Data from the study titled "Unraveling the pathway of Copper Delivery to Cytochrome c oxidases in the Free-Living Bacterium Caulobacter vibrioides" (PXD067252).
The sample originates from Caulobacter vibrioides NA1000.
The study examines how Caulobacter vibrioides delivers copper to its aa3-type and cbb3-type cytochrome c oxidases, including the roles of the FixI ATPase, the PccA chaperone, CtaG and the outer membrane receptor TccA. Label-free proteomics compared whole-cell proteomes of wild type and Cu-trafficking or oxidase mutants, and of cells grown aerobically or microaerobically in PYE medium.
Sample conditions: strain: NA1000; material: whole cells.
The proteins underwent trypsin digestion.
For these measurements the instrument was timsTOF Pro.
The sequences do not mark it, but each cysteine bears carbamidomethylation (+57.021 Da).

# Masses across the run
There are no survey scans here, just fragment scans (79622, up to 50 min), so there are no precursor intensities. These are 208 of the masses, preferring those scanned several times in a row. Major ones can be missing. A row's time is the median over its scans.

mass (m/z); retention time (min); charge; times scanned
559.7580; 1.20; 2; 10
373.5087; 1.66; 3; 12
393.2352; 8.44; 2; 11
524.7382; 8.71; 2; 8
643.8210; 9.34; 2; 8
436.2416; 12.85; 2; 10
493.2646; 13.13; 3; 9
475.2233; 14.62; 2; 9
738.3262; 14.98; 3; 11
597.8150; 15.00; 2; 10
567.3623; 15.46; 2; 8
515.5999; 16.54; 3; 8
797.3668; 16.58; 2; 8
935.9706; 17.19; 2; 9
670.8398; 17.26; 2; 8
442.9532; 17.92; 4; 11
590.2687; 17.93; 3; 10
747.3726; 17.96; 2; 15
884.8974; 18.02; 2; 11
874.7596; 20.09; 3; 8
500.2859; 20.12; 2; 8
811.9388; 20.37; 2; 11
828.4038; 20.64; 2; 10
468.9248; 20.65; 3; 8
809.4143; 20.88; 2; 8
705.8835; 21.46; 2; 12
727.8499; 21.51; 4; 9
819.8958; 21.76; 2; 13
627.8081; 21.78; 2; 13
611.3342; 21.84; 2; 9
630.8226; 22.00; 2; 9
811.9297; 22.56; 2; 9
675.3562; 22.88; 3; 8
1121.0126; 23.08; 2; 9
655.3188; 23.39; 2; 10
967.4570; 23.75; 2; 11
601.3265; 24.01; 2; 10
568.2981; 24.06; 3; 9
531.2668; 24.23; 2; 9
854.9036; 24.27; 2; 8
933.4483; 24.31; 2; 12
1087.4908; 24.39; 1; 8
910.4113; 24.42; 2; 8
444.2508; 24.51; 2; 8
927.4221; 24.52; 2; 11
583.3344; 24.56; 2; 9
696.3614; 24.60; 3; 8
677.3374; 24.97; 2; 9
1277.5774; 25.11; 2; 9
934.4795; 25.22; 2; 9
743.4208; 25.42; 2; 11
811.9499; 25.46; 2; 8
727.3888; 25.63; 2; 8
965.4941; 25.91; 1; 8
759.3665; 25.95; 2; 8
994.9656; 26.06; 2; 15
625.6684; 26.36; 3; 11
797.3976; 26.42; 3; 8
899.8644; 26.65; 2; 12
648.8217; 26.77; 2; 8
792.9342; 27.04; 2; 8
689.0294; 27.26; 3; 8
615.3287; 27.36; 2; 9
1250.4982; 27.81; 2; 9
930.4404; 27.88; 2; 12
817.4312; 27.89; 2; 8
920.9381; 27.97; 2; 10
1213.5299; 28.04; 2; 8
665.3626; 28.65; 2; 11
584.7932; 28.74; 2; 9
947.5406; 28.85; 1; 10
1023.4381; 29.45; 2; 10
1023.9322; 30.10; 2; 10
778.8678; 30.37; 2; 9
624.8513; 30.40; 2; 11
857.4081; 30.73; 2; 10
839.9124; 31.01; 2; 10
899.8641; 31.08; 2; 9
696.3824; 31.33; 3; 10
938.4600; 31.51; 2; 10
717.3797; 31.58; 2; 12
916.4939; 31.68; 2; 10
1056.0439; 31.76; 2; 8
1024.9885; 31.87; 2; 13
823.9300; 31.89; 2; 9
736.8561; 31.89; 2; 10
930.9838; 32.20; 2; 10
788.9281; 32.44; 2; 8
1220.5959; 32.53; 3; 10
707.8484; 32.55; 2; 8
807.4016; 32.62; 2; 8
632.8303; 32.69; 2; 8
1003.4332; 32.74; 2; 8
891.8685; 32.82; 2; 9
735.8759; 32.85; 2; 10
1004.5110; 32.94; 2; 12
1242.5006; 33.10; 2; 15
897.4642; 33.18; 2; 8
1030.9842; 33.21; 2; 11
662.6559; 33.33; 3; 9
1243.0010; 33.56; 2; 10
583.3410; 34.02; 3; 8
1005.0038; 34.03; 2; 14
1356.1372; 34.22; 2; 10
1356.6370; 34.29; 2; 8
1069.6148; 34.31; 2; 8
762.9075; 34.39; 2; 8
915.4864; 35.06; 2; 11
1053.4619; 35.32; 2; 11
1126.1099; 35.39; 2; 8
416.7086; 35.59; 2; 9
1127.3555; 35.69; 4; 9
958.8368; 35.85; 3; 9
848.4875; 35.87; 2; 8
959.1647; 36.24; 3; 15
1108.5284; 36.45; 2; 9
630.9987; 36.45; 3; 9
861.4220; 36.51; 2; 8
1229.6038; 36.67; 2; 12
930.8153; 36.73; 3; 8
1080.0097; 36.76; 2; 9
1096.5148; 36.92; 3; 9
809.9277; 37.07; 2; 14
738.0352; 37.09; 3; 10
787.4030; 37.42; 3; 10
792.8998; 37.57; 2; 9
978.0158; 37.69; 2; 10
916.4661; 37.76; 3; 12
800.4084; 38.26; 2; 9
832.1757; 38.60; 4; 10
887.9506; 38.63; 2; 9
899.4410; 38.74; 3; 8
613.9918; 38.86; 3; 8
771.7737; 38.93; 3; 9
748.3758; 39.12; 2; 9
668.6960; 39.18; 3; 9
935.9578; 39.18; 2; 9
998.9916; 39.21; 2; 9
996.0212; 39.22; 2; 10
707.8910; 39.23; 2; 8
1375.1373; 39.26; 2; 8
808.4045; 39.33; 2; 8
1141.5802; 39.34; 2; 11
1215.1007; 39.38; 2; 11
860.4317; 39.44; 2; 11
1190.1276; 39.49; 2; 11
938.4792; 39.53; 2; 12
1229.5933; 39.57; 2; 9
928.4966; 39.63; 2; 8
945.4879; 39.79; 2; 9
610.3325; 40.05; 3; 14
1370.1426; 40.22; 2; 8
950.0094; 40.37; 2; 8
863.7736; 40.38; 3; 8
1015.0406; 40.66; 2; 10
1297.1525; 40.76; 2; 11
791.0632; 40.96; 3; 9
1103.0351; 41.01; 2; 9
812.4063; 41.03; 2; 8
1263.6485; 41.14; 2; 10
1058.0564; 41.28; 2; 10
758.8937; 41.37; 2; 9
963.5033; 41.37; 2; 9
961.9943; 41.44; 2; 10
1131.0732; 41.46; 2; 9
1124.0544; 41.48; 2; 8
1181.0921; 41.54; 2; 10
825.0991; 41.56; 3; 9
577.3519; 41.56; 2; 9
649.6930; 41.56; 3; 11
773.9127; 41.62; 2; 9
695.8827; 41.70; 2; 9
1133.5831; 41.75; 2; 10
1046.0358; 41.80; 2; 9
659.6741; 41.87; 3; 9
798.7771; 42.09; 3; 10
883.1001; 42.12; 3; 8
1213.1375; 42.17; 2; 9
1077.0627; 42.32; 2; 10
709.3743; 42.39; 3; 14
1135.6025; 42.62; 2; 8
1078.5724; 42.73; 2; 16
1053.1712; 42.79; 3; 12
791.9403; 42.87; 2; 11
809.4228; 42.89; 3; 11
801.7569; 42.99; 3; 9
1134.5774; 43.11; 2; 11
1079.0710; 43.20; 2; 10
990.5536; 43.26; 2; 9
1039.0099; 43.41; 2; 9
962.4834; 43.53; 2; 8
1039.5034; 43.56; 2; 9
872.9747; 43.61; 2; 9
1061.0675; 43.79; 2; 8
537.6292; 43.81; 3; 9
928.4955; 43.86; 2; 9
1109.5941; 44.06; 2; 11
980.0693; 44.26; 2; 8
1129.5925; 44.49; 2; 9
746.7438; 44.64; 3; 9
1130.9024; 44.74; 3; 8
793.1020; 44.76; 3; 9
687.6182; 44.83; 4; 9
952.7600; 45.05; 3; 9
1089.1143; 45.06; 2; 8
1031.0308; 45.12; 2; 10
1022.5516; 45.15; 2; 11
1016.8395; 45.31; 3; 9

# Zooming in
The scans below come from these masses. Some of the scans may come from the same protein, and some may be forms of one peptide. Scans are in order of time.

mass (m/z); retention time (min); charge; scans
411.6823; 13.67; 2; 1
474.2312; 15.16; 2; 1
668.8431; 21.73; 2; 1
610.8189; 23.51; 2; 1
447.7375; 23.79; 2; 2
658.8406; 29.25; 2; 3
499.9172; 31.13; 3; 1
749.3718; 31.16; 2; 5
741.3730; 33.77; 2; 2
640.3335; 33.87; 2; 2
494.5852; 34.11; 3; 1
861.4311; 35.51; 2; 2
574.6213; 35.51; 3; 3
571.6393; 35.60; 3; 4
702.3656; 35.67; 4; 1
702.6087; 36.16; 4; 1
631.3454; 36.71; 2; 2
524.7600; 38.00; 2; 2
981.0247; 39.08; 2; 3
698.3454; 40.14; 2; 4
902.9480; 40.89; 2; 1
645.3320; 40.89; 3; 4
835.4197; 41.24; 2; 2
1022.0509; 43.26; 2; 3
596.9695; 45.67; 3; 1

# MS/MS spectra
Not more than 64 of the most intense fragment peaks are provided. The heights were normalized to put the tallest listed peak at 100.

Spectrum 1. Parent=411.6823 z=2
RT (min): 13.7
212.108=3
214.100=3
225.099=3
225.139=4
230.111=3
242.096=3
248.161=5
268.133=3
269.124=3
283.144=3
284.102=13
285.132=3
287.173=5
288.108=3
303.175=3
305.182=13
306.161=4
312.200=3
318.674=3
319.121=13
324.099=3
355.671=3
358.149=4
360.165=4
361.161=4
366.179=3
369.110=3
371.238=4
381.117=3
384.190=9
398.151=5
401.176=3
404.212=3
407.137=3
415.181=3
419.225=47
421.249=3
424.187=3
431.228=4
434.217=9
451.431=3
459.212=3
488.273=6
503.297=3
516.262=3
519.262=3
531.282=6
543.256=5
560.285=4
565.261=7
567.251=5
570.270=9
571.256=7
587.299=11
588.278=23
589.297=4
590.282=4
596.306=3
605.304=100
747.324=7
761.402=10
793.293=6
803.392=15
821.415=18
ID: GCWNGTK
ID confidence: probable
Protein: NADH-quinone oxidoreductase subunit F (nuoF, A0A0H3C9B9)
Assignments:
248.161	y2
287.173	y3-H2O
305.182	y3
358.149	internal-WNG
419.225	y4
587.299	y5-H2O
588.278	y5-NH3
605.304	y5
747.324	y6-H2O

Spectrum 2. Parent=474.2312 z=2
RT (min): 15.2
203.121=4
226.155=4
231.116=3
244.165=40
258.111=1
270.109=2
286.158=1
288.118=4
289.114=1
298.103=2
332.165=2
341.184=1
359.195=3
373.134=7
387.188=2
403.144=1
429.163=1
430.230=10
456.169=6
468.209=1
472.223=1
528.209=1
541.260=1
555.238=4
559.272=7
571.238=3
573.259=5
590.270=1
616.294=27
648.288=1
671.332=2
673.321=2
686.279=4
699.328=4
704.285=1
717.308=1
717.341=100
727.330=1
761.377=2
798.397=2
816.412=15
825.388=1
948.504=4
ID: MVTGEADPK
ID confidence: confident
Protein: NADH-quinone oxidoreductase subunit F (nuoF, A0A0H3C9B9)
Assignments:
203.121	a2
226.155	y2-H2O
231.116	b2
244.165	y2
258.111	internal-GEA
270.109	internal-TGE-H2O
288.118	internal-TGE
332.165	b3
341.184	y3-H2O
359.195	y3
373.134	internal-GEAD
387.188	internal-VTGE
430.230	y4
541.260	y5-H2O
559.272	y5
616.294	y6
686.279	b7-H2O
699.328	y7-H2O
704.285	b7
717.341	y7
798.397	y8-H2O
816.412	y8

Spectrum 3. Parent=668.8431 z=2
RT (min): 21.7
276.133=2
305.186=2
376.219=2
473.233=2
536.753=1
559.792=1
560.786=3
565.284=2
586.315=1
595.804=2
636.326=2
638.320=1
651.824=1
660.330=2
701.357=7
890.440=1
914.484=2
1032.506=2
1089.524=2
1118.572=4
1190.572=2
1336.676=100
ID: FAGFGRPNNAGTK
ID confidence: confident
Protein: NADH-quinone oxidoreductase subunit F (nuoF, A0A0H3C9B9)
Assignments:
276.133	b3
305.186	y3
376.219	y4
473.233	y5-NH3
536.753	b11-NH3²⁺
559.792	y11²⁺
636.326	b6
660.330	p-NH3²⁺
701.357	y7
914.484	y9
1032.506	b10
1089.524	b11
1118.572	y11
1190.572	b12
1336.676	p

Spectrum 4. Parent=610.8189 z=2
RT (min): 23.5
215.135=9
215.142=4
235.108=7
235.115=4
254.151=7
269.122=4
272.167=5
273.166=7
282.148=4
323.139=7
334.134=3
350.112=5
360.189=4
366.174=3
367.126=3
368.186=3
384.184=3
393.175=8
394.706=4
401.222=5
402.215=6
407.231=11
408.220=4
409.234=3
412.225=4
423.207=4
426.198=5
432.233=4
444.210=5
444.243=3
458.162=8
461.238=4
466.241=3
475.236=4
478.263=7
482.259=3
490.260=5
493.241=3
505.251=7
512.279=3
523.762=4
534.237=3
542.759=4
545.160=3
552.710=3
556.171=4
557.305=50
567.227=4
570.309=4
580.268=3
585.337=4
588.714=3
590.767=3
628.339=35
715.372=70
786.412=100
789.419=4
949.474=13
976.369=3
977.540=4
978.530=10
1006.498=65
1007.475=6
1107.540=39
ID: ITGYASAGVEPR
ID confidence: confident
Protein: 3-oxoadipyl-CoA thiolase (CCNA_02490, A0A0H3C9X2)
Assignments:
215.142	b2
235.108	internal-YA
254.151	b3-H2O
272.167	y2
384.184	y3-NH3
393.175	internal-TGYA
401.222	y3
466.241	y9-H2O²⁺
475.236	y9²⁺
557.305	y5
628.339	y6
715.372	y7
786.412	y8
949.474	b10
1006.498	y10
1107.540	y11

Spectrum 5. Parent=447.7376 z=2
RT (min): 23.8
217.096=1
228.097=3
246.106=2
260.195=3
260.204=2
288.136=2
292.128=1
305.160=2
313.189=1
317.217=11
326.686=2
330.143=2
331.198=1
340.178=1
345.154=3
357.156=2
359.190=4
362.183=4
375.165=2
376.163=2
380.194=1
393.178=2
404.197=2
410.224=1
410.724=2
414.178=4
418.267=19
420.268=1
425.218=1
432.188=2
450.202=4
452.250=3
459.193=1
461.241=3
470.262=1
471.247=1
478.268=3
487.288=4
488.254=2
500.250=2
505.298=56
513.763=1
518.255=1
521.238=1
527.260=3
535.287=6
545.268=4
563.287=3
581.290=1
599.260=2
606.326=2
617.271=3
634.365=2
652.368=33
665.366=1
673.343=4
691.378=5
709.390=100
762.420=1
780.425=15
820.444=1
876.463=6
ID: GGAGFSTGLK
ID confidence: confident
Protein: NADH-quinone oxidoreductase subunit F (nuoF, A0A0H3C9B9)
Assignments:
228.097	internal-STG-H2O
246.106	internal-STG
260.195	y2
292.128	internal-GFS
317.217	y3
326.686	y6²⁺
359.190	internal-STGL
393.178	internal-GFST
410.224	y9-H2O²⁺
418.267	y4
459.193	b6-H2O
487.288	y5-H2O
505.298	y5
617.271	b8-H2O
634.365	y6-H2O
652.368	y6
691.378	y7-H2O
709.390	y7
762.420	y8-H2O
780.425	y8

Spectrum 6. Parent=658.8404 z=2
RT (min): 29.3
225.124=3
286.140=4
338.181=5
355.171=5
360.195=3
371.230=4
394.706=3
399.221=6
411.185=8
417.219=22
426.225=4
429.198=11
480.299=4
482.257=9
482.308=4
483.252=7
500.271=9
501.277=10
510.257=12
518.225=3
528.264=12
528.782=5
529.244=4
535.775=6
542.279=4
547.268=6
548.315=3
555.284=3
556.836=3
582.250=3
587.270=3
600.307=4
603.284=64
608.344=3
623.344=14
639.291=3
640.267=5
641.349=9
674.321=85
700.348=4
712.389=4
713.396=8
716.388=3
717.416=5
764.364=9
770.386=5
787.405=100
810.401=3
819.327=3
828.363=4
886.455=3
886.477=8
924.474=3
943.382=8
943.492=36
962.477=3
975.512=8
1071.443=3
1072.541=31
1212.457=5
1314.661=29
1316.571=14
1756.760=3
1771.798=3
ID: no reliable match
Some peaks fit a peptide that may have been co-isolated: ELEGVLAGEGQGR, 2+, precursor 657.84. Ions: y4 417.219, b4 429.198, b5 528.264, y6 603.284, b6 641.349, y7 674.321, b7 712.389, y8 787.405, y9 886.477, y10 943.492, y11 1072.541

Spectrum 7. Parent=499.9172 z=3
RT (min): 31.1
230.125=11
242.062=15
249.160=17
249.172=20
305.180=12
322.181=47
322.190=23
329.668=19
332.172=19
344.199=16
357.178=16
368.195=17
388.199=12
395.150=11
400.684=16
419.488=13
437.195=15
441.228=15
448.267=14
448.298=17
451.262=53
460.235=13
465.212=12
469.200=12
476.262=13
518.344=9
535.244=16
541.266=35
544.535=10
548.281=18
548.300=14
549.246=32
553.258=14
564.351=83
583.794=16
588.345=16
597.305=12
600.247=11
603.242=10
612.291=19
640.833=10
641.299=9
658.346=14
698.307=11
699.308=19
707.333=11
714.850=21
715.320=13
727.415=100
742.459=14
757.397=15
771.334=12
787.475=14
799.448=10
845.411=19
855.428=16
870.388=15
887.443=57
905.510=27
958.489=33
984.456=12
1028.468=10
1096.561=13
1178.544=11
ID: AM[+15.9949]LAHACYIYIR
ID confidence: confident
Protein: NADH-quinone oxidoreductase subunit F (nuoF, A0A0H3C9B9)
Assignments:
322.190	internal-LAH
451.262	y3
476.262	b5-CH4SO
548.281	y8²⁺
564.351	y4
583.794	y9²⁺
600.247	internal-CYIY
707.333	b7-CH4SO
727.415	y5
771.334	b7
887.443	y6
958.489	y7

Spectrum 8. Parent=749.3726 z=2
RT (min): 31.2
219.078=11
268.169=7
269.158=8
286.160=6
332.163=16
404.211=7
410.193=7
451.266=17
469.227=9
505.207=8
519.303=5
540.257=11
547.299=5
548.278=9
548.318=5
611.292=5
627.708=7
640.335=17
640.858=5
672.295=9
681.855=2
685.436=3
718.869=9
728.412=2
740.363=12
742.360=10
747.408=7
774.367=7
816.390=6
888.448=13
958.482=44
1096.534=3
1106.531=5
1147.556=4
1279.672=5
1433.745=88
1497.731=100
Same neutral mass as scan 7, at another charge and at about the same time. The peaks in common include that scan's y3, y7 and y8²⁺.
ID: AM[+15.9949]LAHACYIYIR
ID confidence: confident
Protein: NADH-quinone oxidoreductase subunit F (nuoF, A0A0H3C9B9)
Assignments:
219.078	b2
332.163	b3
451.266	y3
540.257	b5
547.299	b6-CH4SO
548.278	y8²⁺
611.292	b6
640.335	y10²⁺
740.363	p-H2O²⁺
958.482	y7
1279.672	y10
1497.731	p

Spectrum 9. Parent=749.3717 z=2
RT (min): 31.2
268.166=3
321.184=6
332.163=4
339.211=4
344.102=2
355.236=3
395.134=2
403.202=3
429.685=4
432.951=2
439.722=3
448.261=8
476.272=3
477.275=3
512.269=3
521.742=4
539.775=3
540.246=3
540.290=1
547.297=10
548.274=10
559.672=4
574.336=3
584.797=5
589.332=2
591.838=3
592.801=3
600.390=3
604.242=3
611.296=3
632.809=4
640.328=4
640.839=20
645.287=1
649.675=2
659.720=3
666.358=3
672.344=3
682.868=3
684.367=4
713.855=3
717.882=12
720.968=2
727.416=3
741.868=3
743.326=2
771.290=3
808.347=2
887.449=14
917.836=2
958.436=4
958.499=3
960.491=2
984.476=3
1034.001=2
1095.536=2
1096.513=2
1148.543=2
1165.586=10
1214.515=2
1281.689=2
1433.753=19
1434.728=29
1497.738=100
The same neutral mass as scan 7, at another charge and at about the same time. Recurring here: that scan's y5, y6, y7 and y8²⁺.
ID: AM[+15.9949]LAHACYIYIR
ID confidence: probable
Protein: NADH-quinone oxidoreductase subunit F (nuoF, A0A0H3C9B9)
Assignments:
268.166	b3-CH4SO
332.163	b3
403.202	b4
547.297	b6-CH4SO
548.274	y8²⁺
611.296	b6
640.328	y10²⁺
713.855	y11²⁺
727.416	y5
887.449	y6
958.499	y7
1095.536	y8
1497.738	p

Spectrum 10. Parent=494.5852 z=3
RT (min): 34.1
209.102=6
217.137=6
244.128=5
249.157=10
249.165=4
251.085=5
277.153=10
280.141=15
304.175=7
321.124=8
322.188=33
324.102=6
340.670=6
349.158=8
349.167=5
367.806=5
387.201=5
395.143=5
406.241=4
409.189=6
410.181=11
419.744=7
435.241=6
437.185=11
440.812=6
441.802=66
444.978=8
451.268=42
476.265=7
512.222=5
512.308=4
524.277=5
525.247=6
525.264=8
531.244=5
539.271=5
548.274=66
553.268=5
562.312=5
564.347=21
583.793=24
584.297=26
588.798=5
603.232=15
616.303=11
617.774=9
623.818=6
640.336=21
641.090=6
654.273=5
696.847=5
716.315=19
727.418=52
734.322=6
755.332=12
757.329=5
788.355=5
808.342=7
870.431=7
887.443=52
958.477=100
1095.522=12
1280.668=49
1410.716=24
Compared with scan 9, this peptide measures about 16.00 Da lighter. Shared peaks include scan 9's y5, y6, y7, y8, y8²⁺ and y10²⁺. Moved by the same mass: that scan's b4 to 387.201.
ID: AMLAHACYIYIR
ID confidence: confident
Protein: NADH-quinone oxidoreductase subunit F (nuoF, A0A0H3C9B9)
Assignments:
209.102	internal-AH
249.157	internal-YI-CO
277.153	internal-YI
280.141	internal-AHA
322.188	internal-LAH
324.102	internal-CY
387.201	b4
437.185	internal-CYI
451.268	y3
548.274	y8²⁺
564.347	y4
583.793	y9²⁺
584.297	y9²⁺+i
640.336	y10²⁺
727.418	y5
755.332	b7
870.431	y6-NH3
887.443	y6
958.477	y7
1095.522	y8
1410.716	y11

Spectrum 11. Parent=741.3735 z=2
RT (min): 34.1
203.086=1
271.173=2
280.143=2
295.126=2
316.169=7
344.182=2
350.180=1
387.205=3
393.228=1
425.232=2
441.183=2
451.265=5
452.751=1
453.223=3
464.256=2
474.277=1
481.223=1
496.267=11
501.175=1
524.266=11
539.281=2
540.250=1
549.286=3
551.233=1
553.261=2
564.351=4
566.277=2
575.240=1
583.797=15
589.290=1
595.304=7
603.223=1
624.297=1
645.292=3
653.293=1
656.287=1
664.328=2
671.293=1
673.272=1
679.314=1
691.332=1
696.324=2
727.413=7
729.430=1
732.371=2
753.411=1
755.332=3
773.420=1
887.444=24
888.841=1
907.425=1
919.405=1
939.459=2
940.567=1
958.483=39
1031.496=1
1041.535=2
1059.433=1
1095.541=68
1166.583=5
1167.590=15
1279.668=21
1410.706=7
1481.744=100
The same neutral mass as scan 10, in a different charge state and at about the same time. Recurring here: scan 10's y3, y4, y5, y6, y7, y8, y9²⁺ and y11.
ID: AMLAHACYIYIR
ID confidence: confident
Protein: NADH-quinone oxidoreductase subunit F (nuoF, A0A0H3C9B9)
Assignments:
203.086	b2
271.173	y2-NH3
280.143	internal-AHA
316.169	b3
387.205	b4
393.228	internal-LAHA
451.265	y3
496.267	a5
524.266	b5
564.351	y4
583.797	y9²⁺
595.304	b6
727.413	y5
732.371	p-H2O²⁺
755.332	b7
887.444	y6
958.483	y7
1031.496	b9
1095.541	y8
1166.583	y9
1279.668	y10
1410.706	y11
1481.744	p

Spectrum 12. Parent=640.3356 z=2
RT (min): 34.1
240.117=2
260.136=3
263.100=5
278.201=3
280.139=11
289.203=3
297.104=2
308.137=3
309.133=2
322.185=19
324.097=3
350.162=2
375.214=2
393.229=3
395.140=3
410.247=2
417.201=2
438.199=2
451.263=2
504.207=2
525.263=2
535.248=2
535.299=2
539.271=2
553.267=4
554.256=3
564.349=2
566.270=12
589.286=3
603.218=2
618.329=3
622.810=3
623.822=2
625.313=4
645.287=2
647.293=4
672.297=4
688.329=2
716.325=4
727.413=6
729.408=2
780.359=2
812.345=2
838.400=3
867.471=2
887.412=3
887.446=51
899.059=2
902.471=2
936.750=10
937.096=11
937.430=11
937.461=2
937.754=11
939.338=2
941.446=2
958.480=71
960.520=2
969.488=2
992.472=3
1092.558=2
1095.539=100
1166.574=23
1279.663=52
Relative to scan 11, this peptide measures about 202.08 Da lighter. Shared peaks include that scan's y3, y4, y5, y6, y7, y8 and y9. Moved by the same mass: scan 11's b5 to 322.185 (b3 here), b6 to 393.229 (b4 here).
ID: LAHACYIYIR
ID confidence: confident
Protein: NADH-quinone oxidoreductase subunit F (nuoF, A0A0H3C9B9)
Assignments:
280.139	internal-AHA
322.185	b3
375.214	b4-H2O
393.229	b4
395.140	internal-ACY
451.263	y3
535.248	b5-H2O
564.349	y4
716.325	b6
727.413	y5
887.446	y6
941.446	y7-NH3
958.480	y7
992.472	b8
1095.539	y8
1166.574	y9
1279.663	p

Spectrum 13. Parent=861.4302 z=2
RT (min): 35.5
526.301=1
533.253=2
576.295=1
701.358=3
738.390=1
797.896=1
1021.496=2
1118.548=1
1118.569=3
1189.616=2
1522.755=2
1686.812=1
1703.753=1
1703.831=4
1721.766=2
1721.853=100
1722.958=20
Relative to scan 3, the neutral mass is about 385.17 Da heavier. Shared peaks include that scan's y7 and y11. Shifted by that mass: scan 3's b6 to 1021.496 (b10 here).
ID: GAAWFAGFGRPNNAGTK
ID confidence: probable
Protein: NADH-quinone oxidoreductase subunit F (nuoF, A0A0H3C9B9)
Assignments:
533.253	b5
701.358	y7
1021.496	b10
1118.548	b11
1118.569	y11
1189.616	y12
1522.755	y14
1721.853	p

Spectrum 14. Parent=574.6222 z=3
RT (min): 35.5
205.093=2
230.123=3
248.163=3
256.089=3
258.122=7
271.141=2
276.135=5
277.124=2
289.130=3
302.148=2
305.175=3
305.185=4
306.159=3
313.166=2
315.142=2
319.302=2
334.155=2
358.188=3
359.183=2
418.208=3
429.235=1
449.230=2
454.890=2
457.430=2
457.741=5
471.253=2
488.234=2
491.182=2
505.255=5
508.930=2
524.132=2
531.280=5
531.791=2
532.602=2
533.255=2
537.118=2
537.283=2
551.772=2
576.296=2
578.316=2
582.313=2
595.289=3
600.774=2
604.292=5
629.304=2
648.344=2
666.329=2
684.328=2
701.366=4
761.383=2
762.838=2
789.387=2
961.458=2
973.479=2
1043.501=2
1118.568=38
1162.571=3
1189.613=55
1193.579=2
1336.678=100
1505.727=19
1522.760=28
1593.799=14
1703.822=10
Same neutral mass as scan 13, in a different charge state and at about the same time. Shared peaks include that scan's b5, b11, y7, y12 and y14.
ID: GAAWFAGFGRPNNAGTK
ID confidence: confident
Protein: NADH-quinone oxidoreductase subunit F (nuoF, A0A0H3C9B9)
Assignments:
248.163	y2
276.135	internal-FAG
305.185	y3
306.159	internal-WF-CO
334.155	internal-WF
429.235	y8²⁺
449.230	y9-NH3²⁺
457.741	y9²⁺
505.255	a5
531.280	y10²⁺
533.255	b5
576.296	a6
604.292	b6
684.328	y7-NH3
701.366	y7
1118.568	b11
1189.613	y12
1336.678	y13
1505.727	y14-NH3
1522.760	y14
1593.799	y15

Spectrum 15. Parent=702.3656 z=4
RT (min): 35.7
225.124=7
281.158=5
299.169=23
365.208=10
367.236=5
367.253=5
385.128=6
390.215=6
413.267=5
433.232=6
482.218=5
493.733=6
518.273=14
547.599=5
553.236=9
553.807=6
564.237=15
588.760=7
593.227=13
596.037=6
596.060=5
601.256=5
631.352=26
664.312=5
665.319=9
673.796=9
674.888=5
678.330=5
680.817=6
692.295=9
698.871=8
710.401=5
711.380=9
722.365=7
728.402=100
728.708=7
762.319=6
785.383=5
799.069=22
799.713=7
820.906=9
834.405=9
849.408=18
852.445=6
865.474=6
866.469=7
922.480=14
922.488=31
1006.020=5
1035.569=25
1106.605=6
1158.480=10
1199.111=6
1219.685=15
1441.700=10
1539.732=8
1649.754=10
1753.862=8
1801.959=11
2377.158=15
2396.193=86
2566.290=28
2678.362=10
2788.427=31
ID: QLGLPDDGAHVNANGGAIALGHPLGASGAR
ID confidence: probable
Protein: 3-oxoadipyl-CoA thiolase (CCNA_02490, A0A0H3C9X2)
Assignments:
225.124	b2-NH3
281.158	b3-H2O
299.169	b3
390.215	y4
433.232	y9²⁺
493.733	b10-H2O²⁺
518.273	y6
553.807	y12²⁺
593.227	internal-PDDGAH
631.352	y7
710.401	y8-H2O
711.380	y8-NH3
728.402	y8
785.383	b17-H2O²⁺
799.069	y26³⁺
849.408	b9-H2O
852.445	y19²⁺
865.474	y9
922.488	y10
1006.020	y22²⁺
1035.569	y11
1106.605	y12
1219.685	y13
1441.700	b15-H2O
1753.862	b19-H2O
2377.158	y26-H2O
2678.362	y29

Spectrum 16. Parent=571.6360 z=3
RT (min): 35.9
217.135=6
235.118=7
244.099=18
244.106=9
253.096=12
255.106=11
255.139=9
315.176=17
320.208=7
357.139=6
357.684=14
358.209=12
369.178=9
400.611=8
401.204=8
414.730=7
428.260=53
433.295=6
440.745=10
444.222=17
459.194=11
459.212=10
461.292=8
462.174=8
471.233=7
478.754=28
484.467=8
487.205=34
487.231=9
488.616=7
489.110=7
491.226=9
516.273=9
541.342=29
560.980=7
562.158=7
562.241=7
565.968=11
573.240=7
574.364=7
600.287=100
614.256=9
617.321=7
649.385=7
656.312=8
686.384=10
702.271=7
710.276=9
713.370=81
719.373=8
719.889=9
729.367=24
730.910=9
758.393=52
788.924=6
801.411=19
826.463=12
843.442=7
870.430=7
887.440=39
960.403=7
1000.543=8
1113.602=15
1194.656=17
ID: HDPHLLIEGCLIAS[-18.0106]R
ID confidence: probable
Protein: NADH-quinone oxidoreductase subunit F (nuoF, A0A0H3C9B9)
Assignments:
235.118	internal-PH
244.106	b4²⁺
253.096	b2
315.176	y3
428.260	y4
444.222	y8²⁺
459.212	a4
487.205	b4
541.342	y5
565.968	p-NH3³⁺
600.287	b5
713.370	b6
730.910	y13²⁺
758.393	y7
826.463	b7
887.440	y8
1113.602	y10

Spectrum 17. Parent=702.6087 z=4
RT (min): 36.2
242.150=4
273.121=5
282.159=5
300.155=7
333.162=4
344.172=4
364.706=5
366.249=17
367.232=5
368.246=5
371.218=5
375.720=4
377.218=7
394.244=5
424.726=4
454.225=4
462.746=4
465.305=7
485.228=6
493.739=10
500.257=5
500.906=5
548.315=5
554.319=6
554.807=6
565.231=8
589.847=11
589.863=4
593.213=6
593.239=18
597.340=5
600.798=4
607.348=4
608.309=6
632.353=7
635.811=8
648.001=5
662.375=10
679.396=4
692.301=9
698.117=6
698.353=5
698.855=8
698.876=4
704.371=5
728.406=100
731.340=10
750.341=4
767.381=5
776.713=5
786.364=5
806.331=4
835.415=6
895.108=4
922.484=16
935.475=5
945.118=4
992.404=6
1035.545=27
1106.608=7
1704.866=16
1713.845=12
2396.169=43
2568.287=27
ID: QLGLPDDGAHVNAN[+0.9840]GGAIALGHPLGASGAR
ID confidence: possible
Competing matches: QLGLPDDGAHVN[+0.9840]ANGGAIALGHPLGASGAR - unlikely
The site of the modification is ambiguous.
Protein: 3-oxoadipyl-CoA thiolase (CCNA_02490, A0A0H3C9X2), if the peptide is right
Assignments, assuming the first:
242.150	b2
273.121	internal-GASG
364.706	y8²⁺
394.244	b4-H2O
424.726	y9-NH3²⁺
493.739	b10-H2O²⁺
500.257	y6-H2O
635.811	b13-H2O²⁺
698.353	p-NH3⁴⁺
728.406	y8
750.341	b16-H2O²⁺
786.364	b17-NH3²⁺
922.484	y10
1106.608	y12
1704.866	y19
2396.169	y26

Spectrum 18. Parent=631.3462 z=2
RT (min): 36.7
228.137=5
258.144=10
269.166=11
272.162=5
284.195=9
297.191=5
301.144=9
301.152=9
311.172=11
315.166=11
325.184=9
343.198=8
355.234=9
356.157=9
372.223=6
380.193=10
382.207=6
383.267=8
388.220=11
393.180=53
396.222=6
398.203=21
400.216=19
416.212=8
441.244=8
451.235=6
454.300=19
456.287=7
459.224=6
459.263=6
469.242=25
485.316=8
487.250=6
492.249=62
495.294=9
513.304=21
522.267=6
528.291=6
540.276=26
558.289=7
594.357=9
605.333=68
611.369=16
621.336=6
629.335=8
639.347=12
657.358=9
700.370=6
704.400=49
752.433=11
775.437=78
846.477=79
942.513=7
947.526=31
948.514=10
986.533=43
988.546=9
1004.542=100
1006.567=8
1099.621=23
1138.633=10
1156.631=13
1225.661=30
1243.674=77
ID: SGLGTAAVIVMDK
ID confidence: confident
Protein: NADH-quinone oxidoreductase subunit F (nuoF, A0A0H3C9B9)
Assignments:
258.144	b3
272.162	internal-LGT
284.195	internal-AVI
301.152	internal-GTAA
315.166	b4
343.198	internal-LGTA
355.234	internal-AAVI
383.267	internal-AVIV
388.220	y7²⁺
393.180	y3
398.203	b5-H2O
416.212	b5
459.224	internal-IVMD
469.242	b6-H2O
487.250	b6
492.249	y4
540.276	b7-H2O
558.289	b7
605.333	y5
639.347	b8-H2O
657.358	b8
704.400	y6
752.433	b9-H2O
775.437	y7
846.477	y8
947.526	y9
986.533	y10-H2O
1004.542	y10
1099.621	y11-H2O
1156.631	y12-H2O

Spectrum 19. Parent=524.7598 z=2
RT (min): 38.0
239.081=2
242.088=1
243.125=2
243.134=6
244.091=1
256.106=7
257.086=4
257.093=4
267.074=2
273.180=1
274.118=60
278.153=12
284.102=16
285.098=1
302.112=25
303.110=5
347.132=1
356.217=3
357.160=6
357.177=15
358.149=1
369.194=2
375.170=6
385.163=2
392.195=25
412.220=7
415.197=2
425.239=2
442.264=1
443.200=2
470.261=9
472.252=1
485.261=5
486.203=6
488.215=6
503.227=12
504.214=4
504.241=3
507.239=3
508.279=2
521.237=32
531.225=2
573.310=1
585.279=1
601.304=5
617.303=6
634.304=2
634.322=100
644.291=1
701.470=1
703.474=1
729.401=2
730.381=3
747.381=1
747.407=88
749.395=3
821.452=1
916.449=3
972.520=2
ID: DWIIENMK
ID confidence: confident
Protein: NADH-quinone oxidoreductase subunit F (nuoF, A0A0H3C9B9)
Assignments:
243.134	internal-IE
244.091	internal-EN
274.118	a2
278.153	y2
284.102	b2-H2O
302.112	b2
356.217	internal-IIE
357.177	internal-IEN
375.170	y3-NH3
392.195	y3
415.197	b3
470.261	internal-IIEN
488.215	internal-IENM
503.227	y4-H2O
504.214	y4-NH3
521.237	y4
634.322	y5
729.401	y6-H2O
730.381	y6-NH3
747.407	y6

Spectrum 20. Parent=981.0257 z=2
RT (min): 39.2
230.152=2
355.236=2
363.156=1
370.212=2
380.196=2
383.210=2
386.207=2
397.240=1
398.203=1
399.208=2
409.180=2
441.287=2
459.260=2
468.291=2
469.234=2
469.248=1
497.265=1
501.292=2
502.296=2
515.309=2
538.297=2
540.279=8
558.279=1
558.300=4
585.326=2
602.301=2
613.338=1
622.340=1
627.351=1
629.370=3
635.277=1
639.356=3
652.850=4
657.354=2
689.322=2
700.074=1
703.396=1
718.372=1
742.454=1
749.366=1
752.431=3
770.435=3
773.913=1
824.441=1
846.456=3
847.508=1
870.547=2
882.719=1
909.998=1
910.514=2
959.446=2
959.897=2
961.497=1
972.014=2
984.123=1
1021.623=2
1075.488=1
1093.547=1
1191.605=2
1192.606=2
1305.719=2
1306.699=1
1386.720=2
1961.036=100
Against scan 18, the neutral mass is about 699.36 Da heavier. Shared peaks include scan 18's b7 and b8. Shifted by that mass: that scan's y4 to 1191.605 (y10 here).
ID: SGLGTAAVIVMDKDTDLVR
ID confidence: probable
Protein: NADH-quinone oxidoreductase subunit F (nuoF, A0A0H3C9B9)
Assignments:
230.152	a3
355.236	internal-AAVI
398.203	b5-H2O
469.234	b6-H2O
502.296	y4
540.279	b7-H2O
558.279	b7
585.326	y5-H2O
613.338	b13-H2O²⁺
622.340	b13²⁺
639.356	b8-H2O
652.850	y11²⁺
657.354	b8
718.372	y6
752.431	b9-H2O
770.435	b9
846.456	y7
961.497	y8
972.014	p-H2O²⁺
1075.488	y9-NH3
1191.605	y10
1192.606	y10+i
1386.720	y12-NH3
1961.036	p

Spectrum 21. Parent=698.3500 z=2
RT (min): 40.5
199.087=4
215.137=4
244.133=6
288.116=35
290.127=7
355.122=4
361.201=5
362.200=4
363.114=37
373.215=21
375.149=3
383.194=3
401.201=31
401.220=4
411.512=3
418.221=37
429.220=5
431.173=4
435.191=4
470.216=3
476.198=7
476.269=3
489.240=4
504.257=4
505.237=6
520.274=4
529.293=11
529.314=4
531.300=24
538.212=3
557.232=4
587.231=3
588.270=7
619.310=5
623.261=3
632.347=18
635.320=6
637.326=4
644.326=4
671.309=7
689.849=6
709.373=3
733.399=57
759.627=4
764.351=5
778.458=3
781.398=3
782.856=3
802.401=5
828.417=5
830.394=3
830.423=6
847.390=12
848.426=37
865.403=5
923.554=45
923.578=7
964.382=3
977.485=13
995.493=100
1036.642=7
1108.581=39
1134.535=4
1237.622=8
ID: SAEIFDTTIGWR
ID confidence: confident
Protein: 3-oxoadipyl-CoA thiolase (CCNA_02490, A0A0H3C9X2)
Assignments:
215.137	internal-TI
288.116	b3
361.201	y2
383.194	b4-H2O
401.201	b4
418.221	y3
489.240	y8-H2O²⁺
531.300	y4
619.310	y10²⁺
632.347	y5
689.849	p-NH3²⁺
733.399	y6
764.351	b7
830.423	y7-H2O
847.390	b8-H2O
848.426	y7
865.403	b8
977.485	y8-H2O
995.493	y8
1108.581	y9
1237.622	y10

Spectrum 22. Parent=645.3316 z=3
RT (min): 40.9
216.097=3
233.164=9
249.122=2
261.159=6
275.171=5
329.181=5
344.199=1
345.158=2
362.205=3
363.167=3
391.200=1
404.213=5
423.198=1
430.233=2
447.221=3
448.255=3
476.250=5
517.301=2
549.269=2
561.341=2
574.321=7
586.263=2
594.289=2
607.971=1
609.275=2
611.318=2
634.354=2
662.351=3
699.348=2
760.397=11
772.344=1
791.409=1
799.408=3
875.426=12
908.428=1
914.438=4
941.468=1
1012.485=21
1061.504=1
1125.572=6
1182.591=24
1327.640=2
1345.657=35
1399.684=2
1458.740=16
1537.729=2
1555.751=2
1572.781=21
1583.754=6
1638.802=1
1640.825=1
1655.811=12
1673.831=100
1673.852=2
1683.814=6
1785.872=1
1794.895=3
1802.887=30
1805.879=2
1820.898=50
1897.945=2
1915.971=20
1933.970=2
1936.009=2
ID: IFTNLYGLHDWGLEGAK
ID confidence: confident
Protein: NADH-quinone oxidoreductase subunit F (nuoF, A0A0H3C9B9)
Assignments:
216.097	internal-TN
233.164	a2
249.122	internal-FT
261.159	b2
275.171	y3
329.181	internal-TNL
344.199	b3-H2O
345.158	internal-FTN-H2O
362.205	b3
363.167	internal-FTN
391.200	internal-NLY
404.213	y4
423.198	internal-GLHD
448.255	a4
476.250	b4
517.301	y5
574.321	y6
760.397	y7
791.409	b7-H2O
875.426	y8
1012.485	y9
1125.572	y10
1182.591	y11
1327.640	y12-H2O
1345.657	y12
1399.684	b12-H2O
1458.740	y13
1555.751	y14-NH3
1572.781	y14
1655.811	y15-H2O
1673.831	y15
1802.887	y16-H2O
1820.898	y16
1933.970	p

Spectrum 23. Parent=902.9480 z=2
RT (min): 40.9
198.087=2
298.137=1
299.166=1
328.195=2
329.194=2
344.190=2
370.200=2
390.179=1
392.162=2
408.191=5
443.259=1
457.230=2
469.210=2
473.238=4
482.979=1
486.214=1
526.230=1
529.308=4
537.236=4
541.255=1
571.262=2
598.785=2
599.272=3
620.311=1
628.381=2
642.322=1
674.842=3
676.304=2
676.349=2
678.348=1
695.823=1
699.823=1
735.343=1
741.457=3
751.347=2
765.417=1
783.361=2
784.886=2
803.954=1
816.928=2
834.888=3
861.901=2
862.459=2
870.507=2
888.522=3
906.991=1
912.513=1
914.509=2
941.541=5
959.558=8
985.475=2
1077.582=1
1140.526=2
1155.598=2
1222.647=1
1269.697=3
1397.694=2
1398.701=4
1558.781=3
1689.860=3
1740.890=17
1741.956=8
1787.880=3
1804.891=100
ID: DILDAGRDWIIENM[+15.9949]K
ID confidence: probable
Protein: NADH-quinone oxidoreductase subunit F (nuoF, A0A0H3C9B9)
Assignments:
390.179	y3-H2O
408.191	y3
457.230	b4
473.238	y4-CH4SO
537.236	y4
674.842	y11²⁺
1155.598	b10
1397.694	b12
1558.781	y13-H2O
1689.860	y14
1804.891	p

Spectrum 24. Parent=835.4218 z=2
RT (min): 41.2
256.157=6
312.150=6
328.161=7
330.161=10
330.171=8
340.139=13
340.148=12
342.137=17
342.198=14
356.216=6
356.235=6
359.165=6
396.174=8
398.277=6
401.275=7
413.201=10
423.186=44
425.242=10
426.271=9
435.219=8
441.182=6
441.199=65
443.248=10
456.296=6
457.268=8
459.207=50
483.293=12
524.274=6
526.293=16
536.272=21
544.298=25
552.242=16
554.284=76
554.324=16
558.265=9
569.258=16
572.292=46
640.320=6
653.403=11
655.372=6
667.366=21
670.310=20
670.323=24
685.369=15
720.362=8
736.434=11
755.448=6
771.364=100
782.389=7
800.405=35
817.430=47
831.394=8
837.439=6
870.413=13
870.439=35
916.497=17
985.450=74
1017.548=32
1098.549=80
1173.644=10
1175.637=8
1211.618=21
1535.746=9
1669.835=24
ID: EIDTLLDVTTQVEGH
ID confidence: confident
Protein: NADH-quinone oxidoreductase subunit F (nuoF, A0A0H3C9B9)
Assignments:
330.161	a3
340.148	b3-H2O
342.137	y3
342.198	internal-LLD
441.199	b4-H2O
443.248	internal-IDTL
459.207	b4
544.298	a5
552.242	y5-NH3
554.284	b5-H2O
569.258	y5
572.292	b5
667.366	b6-H2O
670.310	y6
685.369	b6
771.364	y7
782.389	b7-H2O
800.405	b7
870.439	y8
985.450	y9
1098.549	y10
1211.618	y11

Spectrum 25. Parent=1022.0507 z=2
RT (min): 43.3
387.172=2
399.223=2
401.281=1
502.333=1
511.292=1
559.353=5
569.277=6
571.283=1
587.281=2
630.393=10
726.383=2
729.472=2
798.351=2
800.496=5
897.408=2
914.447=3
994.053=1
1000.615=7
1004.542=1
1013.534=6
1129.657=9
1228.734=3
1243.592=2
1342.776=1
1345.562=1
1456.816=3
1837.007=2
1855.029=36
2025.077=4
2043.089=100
ID: GMPTTVNNVESIAVAGTILR
ID confidence: confident
Protein: NADH-quinone oxidoreductase subunit F (nuoF, A0A0H3C9B9)
Assignments:
387.172	b4
399.223	internal-PTTV
401.281	y3
502.333	y4
559.353	y5
569.277	b6-H2O
587.281	b6
630.393	y6
729.472	y7
798.351	b8-NH3
800.496	y8
897.408	b9-NH3
914.447	b9
1000.615	y10
1013.534	p-NH3²⁺
1129.657	y11
1228.734	y12
1243.592	b12
1342.776	y13
1456.816	y14
1837.007	y18-H2O
1855.029	y18
2043.089	p

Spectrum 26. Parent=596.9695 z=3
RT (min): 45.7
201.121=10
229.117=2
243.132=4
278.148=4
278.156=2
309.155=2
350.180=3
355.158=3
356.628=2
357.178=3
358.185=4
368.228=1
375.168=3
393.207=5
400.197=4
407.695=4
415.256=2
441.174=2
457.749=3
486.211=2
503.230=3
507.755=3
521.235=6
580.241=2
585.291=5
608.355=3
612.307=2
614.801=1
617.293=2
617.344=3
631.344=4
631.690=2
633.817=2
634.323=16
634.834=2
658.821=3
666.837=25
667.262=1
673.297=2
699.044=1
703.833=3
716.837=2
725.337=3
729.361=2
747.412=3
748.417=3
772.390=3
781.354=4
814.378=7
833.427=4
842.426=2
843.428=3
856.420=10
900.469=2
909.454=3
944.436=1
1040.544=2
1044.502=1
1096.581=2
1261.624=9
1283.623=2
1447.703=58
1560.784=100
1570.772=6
Against scan 19, this peptide measures about 740.38 Da heavier. Shared peaks include that scan's y2, y4, y5 and y6.
ID: DILDAGRDWIIENMK
ID confidence: confident
Protein: NADH-quinone oxidoreductase subunit F (nuoF, A0A0H3C9B9)
Assignments:
201.121	a2
229.117	b2
243.132	internal-IE
278.156	y2
309.155	y5-NH3²⁺
357.178	internal-IEN
375.168	y3-NH3
400.197	internal-DAGR
503.230	y4-H2O
521.235	y4
585.291	b6
617.293	y5-NH3
634.323	y5
634.834	b11²⁺
666.837	y11²⁺
747.412	y6
772.390	y13-NH3²⁺
856.420	b8
1261.624	y10
1447.703	y12
1560.784	y13

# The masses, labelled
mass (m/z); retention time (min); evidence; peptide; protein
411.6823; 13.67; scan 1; GCWNGTK; nuoF
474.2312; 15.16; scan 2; MVTGEADPK; nuoF
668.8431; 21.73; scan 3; FAGFGRPNNAGTK; nuoF
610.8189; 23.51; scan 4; ITGYASAGVEPR; 3-oxoadipyl-CoA thiolase (A0A0H3C9X2)
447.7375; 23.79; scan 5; GGAGFSTGLK; nuoF
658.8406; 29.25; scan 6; unknown; -
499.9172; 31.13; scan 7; AM[+15.9949]LAHACYIYIR; nuoF
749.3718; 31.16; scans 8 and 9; AM[+15.9949]LAHACYIYIR; nuoF
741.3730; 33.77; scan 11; AMLAHACYIYIR; nuoF
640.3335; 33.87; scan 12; LAHACYIYIR; nuoF
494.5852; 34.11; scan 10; AMLAHACYIYIR; nuoF
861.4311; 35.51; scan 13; GAAWFAGFGRPNNAGTK; nuoF
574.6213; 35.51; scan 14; GAAWFAGFGRPNNAGTK; nuoF
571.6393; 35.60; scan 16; HDPHLLIEGCLIAS[-18.0106]R; nuoF
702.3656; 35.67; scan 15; QLGLPDDGAHVNANGGAIALGHPLGASGAR; 3-oxoadipyl-CoA thiolase (A0A0H3C9X2)
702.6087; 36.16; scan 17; QLGLPDDGAHVNAN[+0.9840]GGAIALGHPLGASGAR (only a guess); 3-oxoadipyl-CoA thiolase (A0A0H3C9X2), if the peptide is right
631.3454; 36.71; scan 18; SGLGTAAVIVMDK; nuoF
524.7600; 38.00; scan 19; DWIIENMK; nuoF
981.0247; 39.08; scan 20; SGLGTAAVIVMDKDTDLVR; nuoF
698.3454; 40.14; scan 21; SAEIFDTTIGWR; 3-oxoadipyl-CoA thiolase (A0A0H3C9X2)
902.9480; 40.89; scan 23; DILDAGRDWIIENM[+15.9949]K; nuoF
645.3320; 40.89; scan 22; IFTNLYGLHDWGLEGAK; nuoF
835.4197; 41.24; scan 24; EIDTLLDVTTQVEGH; nuoF
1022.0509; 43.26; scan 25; GMPTTVNNVESIAVAGTILR; nuoF
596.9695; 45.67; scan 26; DILDAGRDWIIENMK; nuoF

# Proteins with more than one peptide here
- Scans 1, 2, 3, 5, 7, 8, 9, 10, 11, 12, 13, 14, 16, 18, 19, 20, 22, 23, 24, 25 and 26: 15 peptides of NADH-quinone oxidoreductase subunit F (nuoF, A0A0H3C9B9). These scans cover residues 11-27, 30-51, 59-68, 104-130, 207-226, 228-244, 317-335 and 369-392 of its 439 residues.
- Scans 4, 15 and 21: 3 peptides of 3-oxoadipyl-CoA thiolase (CCNA_02490, A0A0H3C9X2). These scans cover residues 137-148, 280-291 and 334-363 of its 399 residues. Scan 17 may belong here too.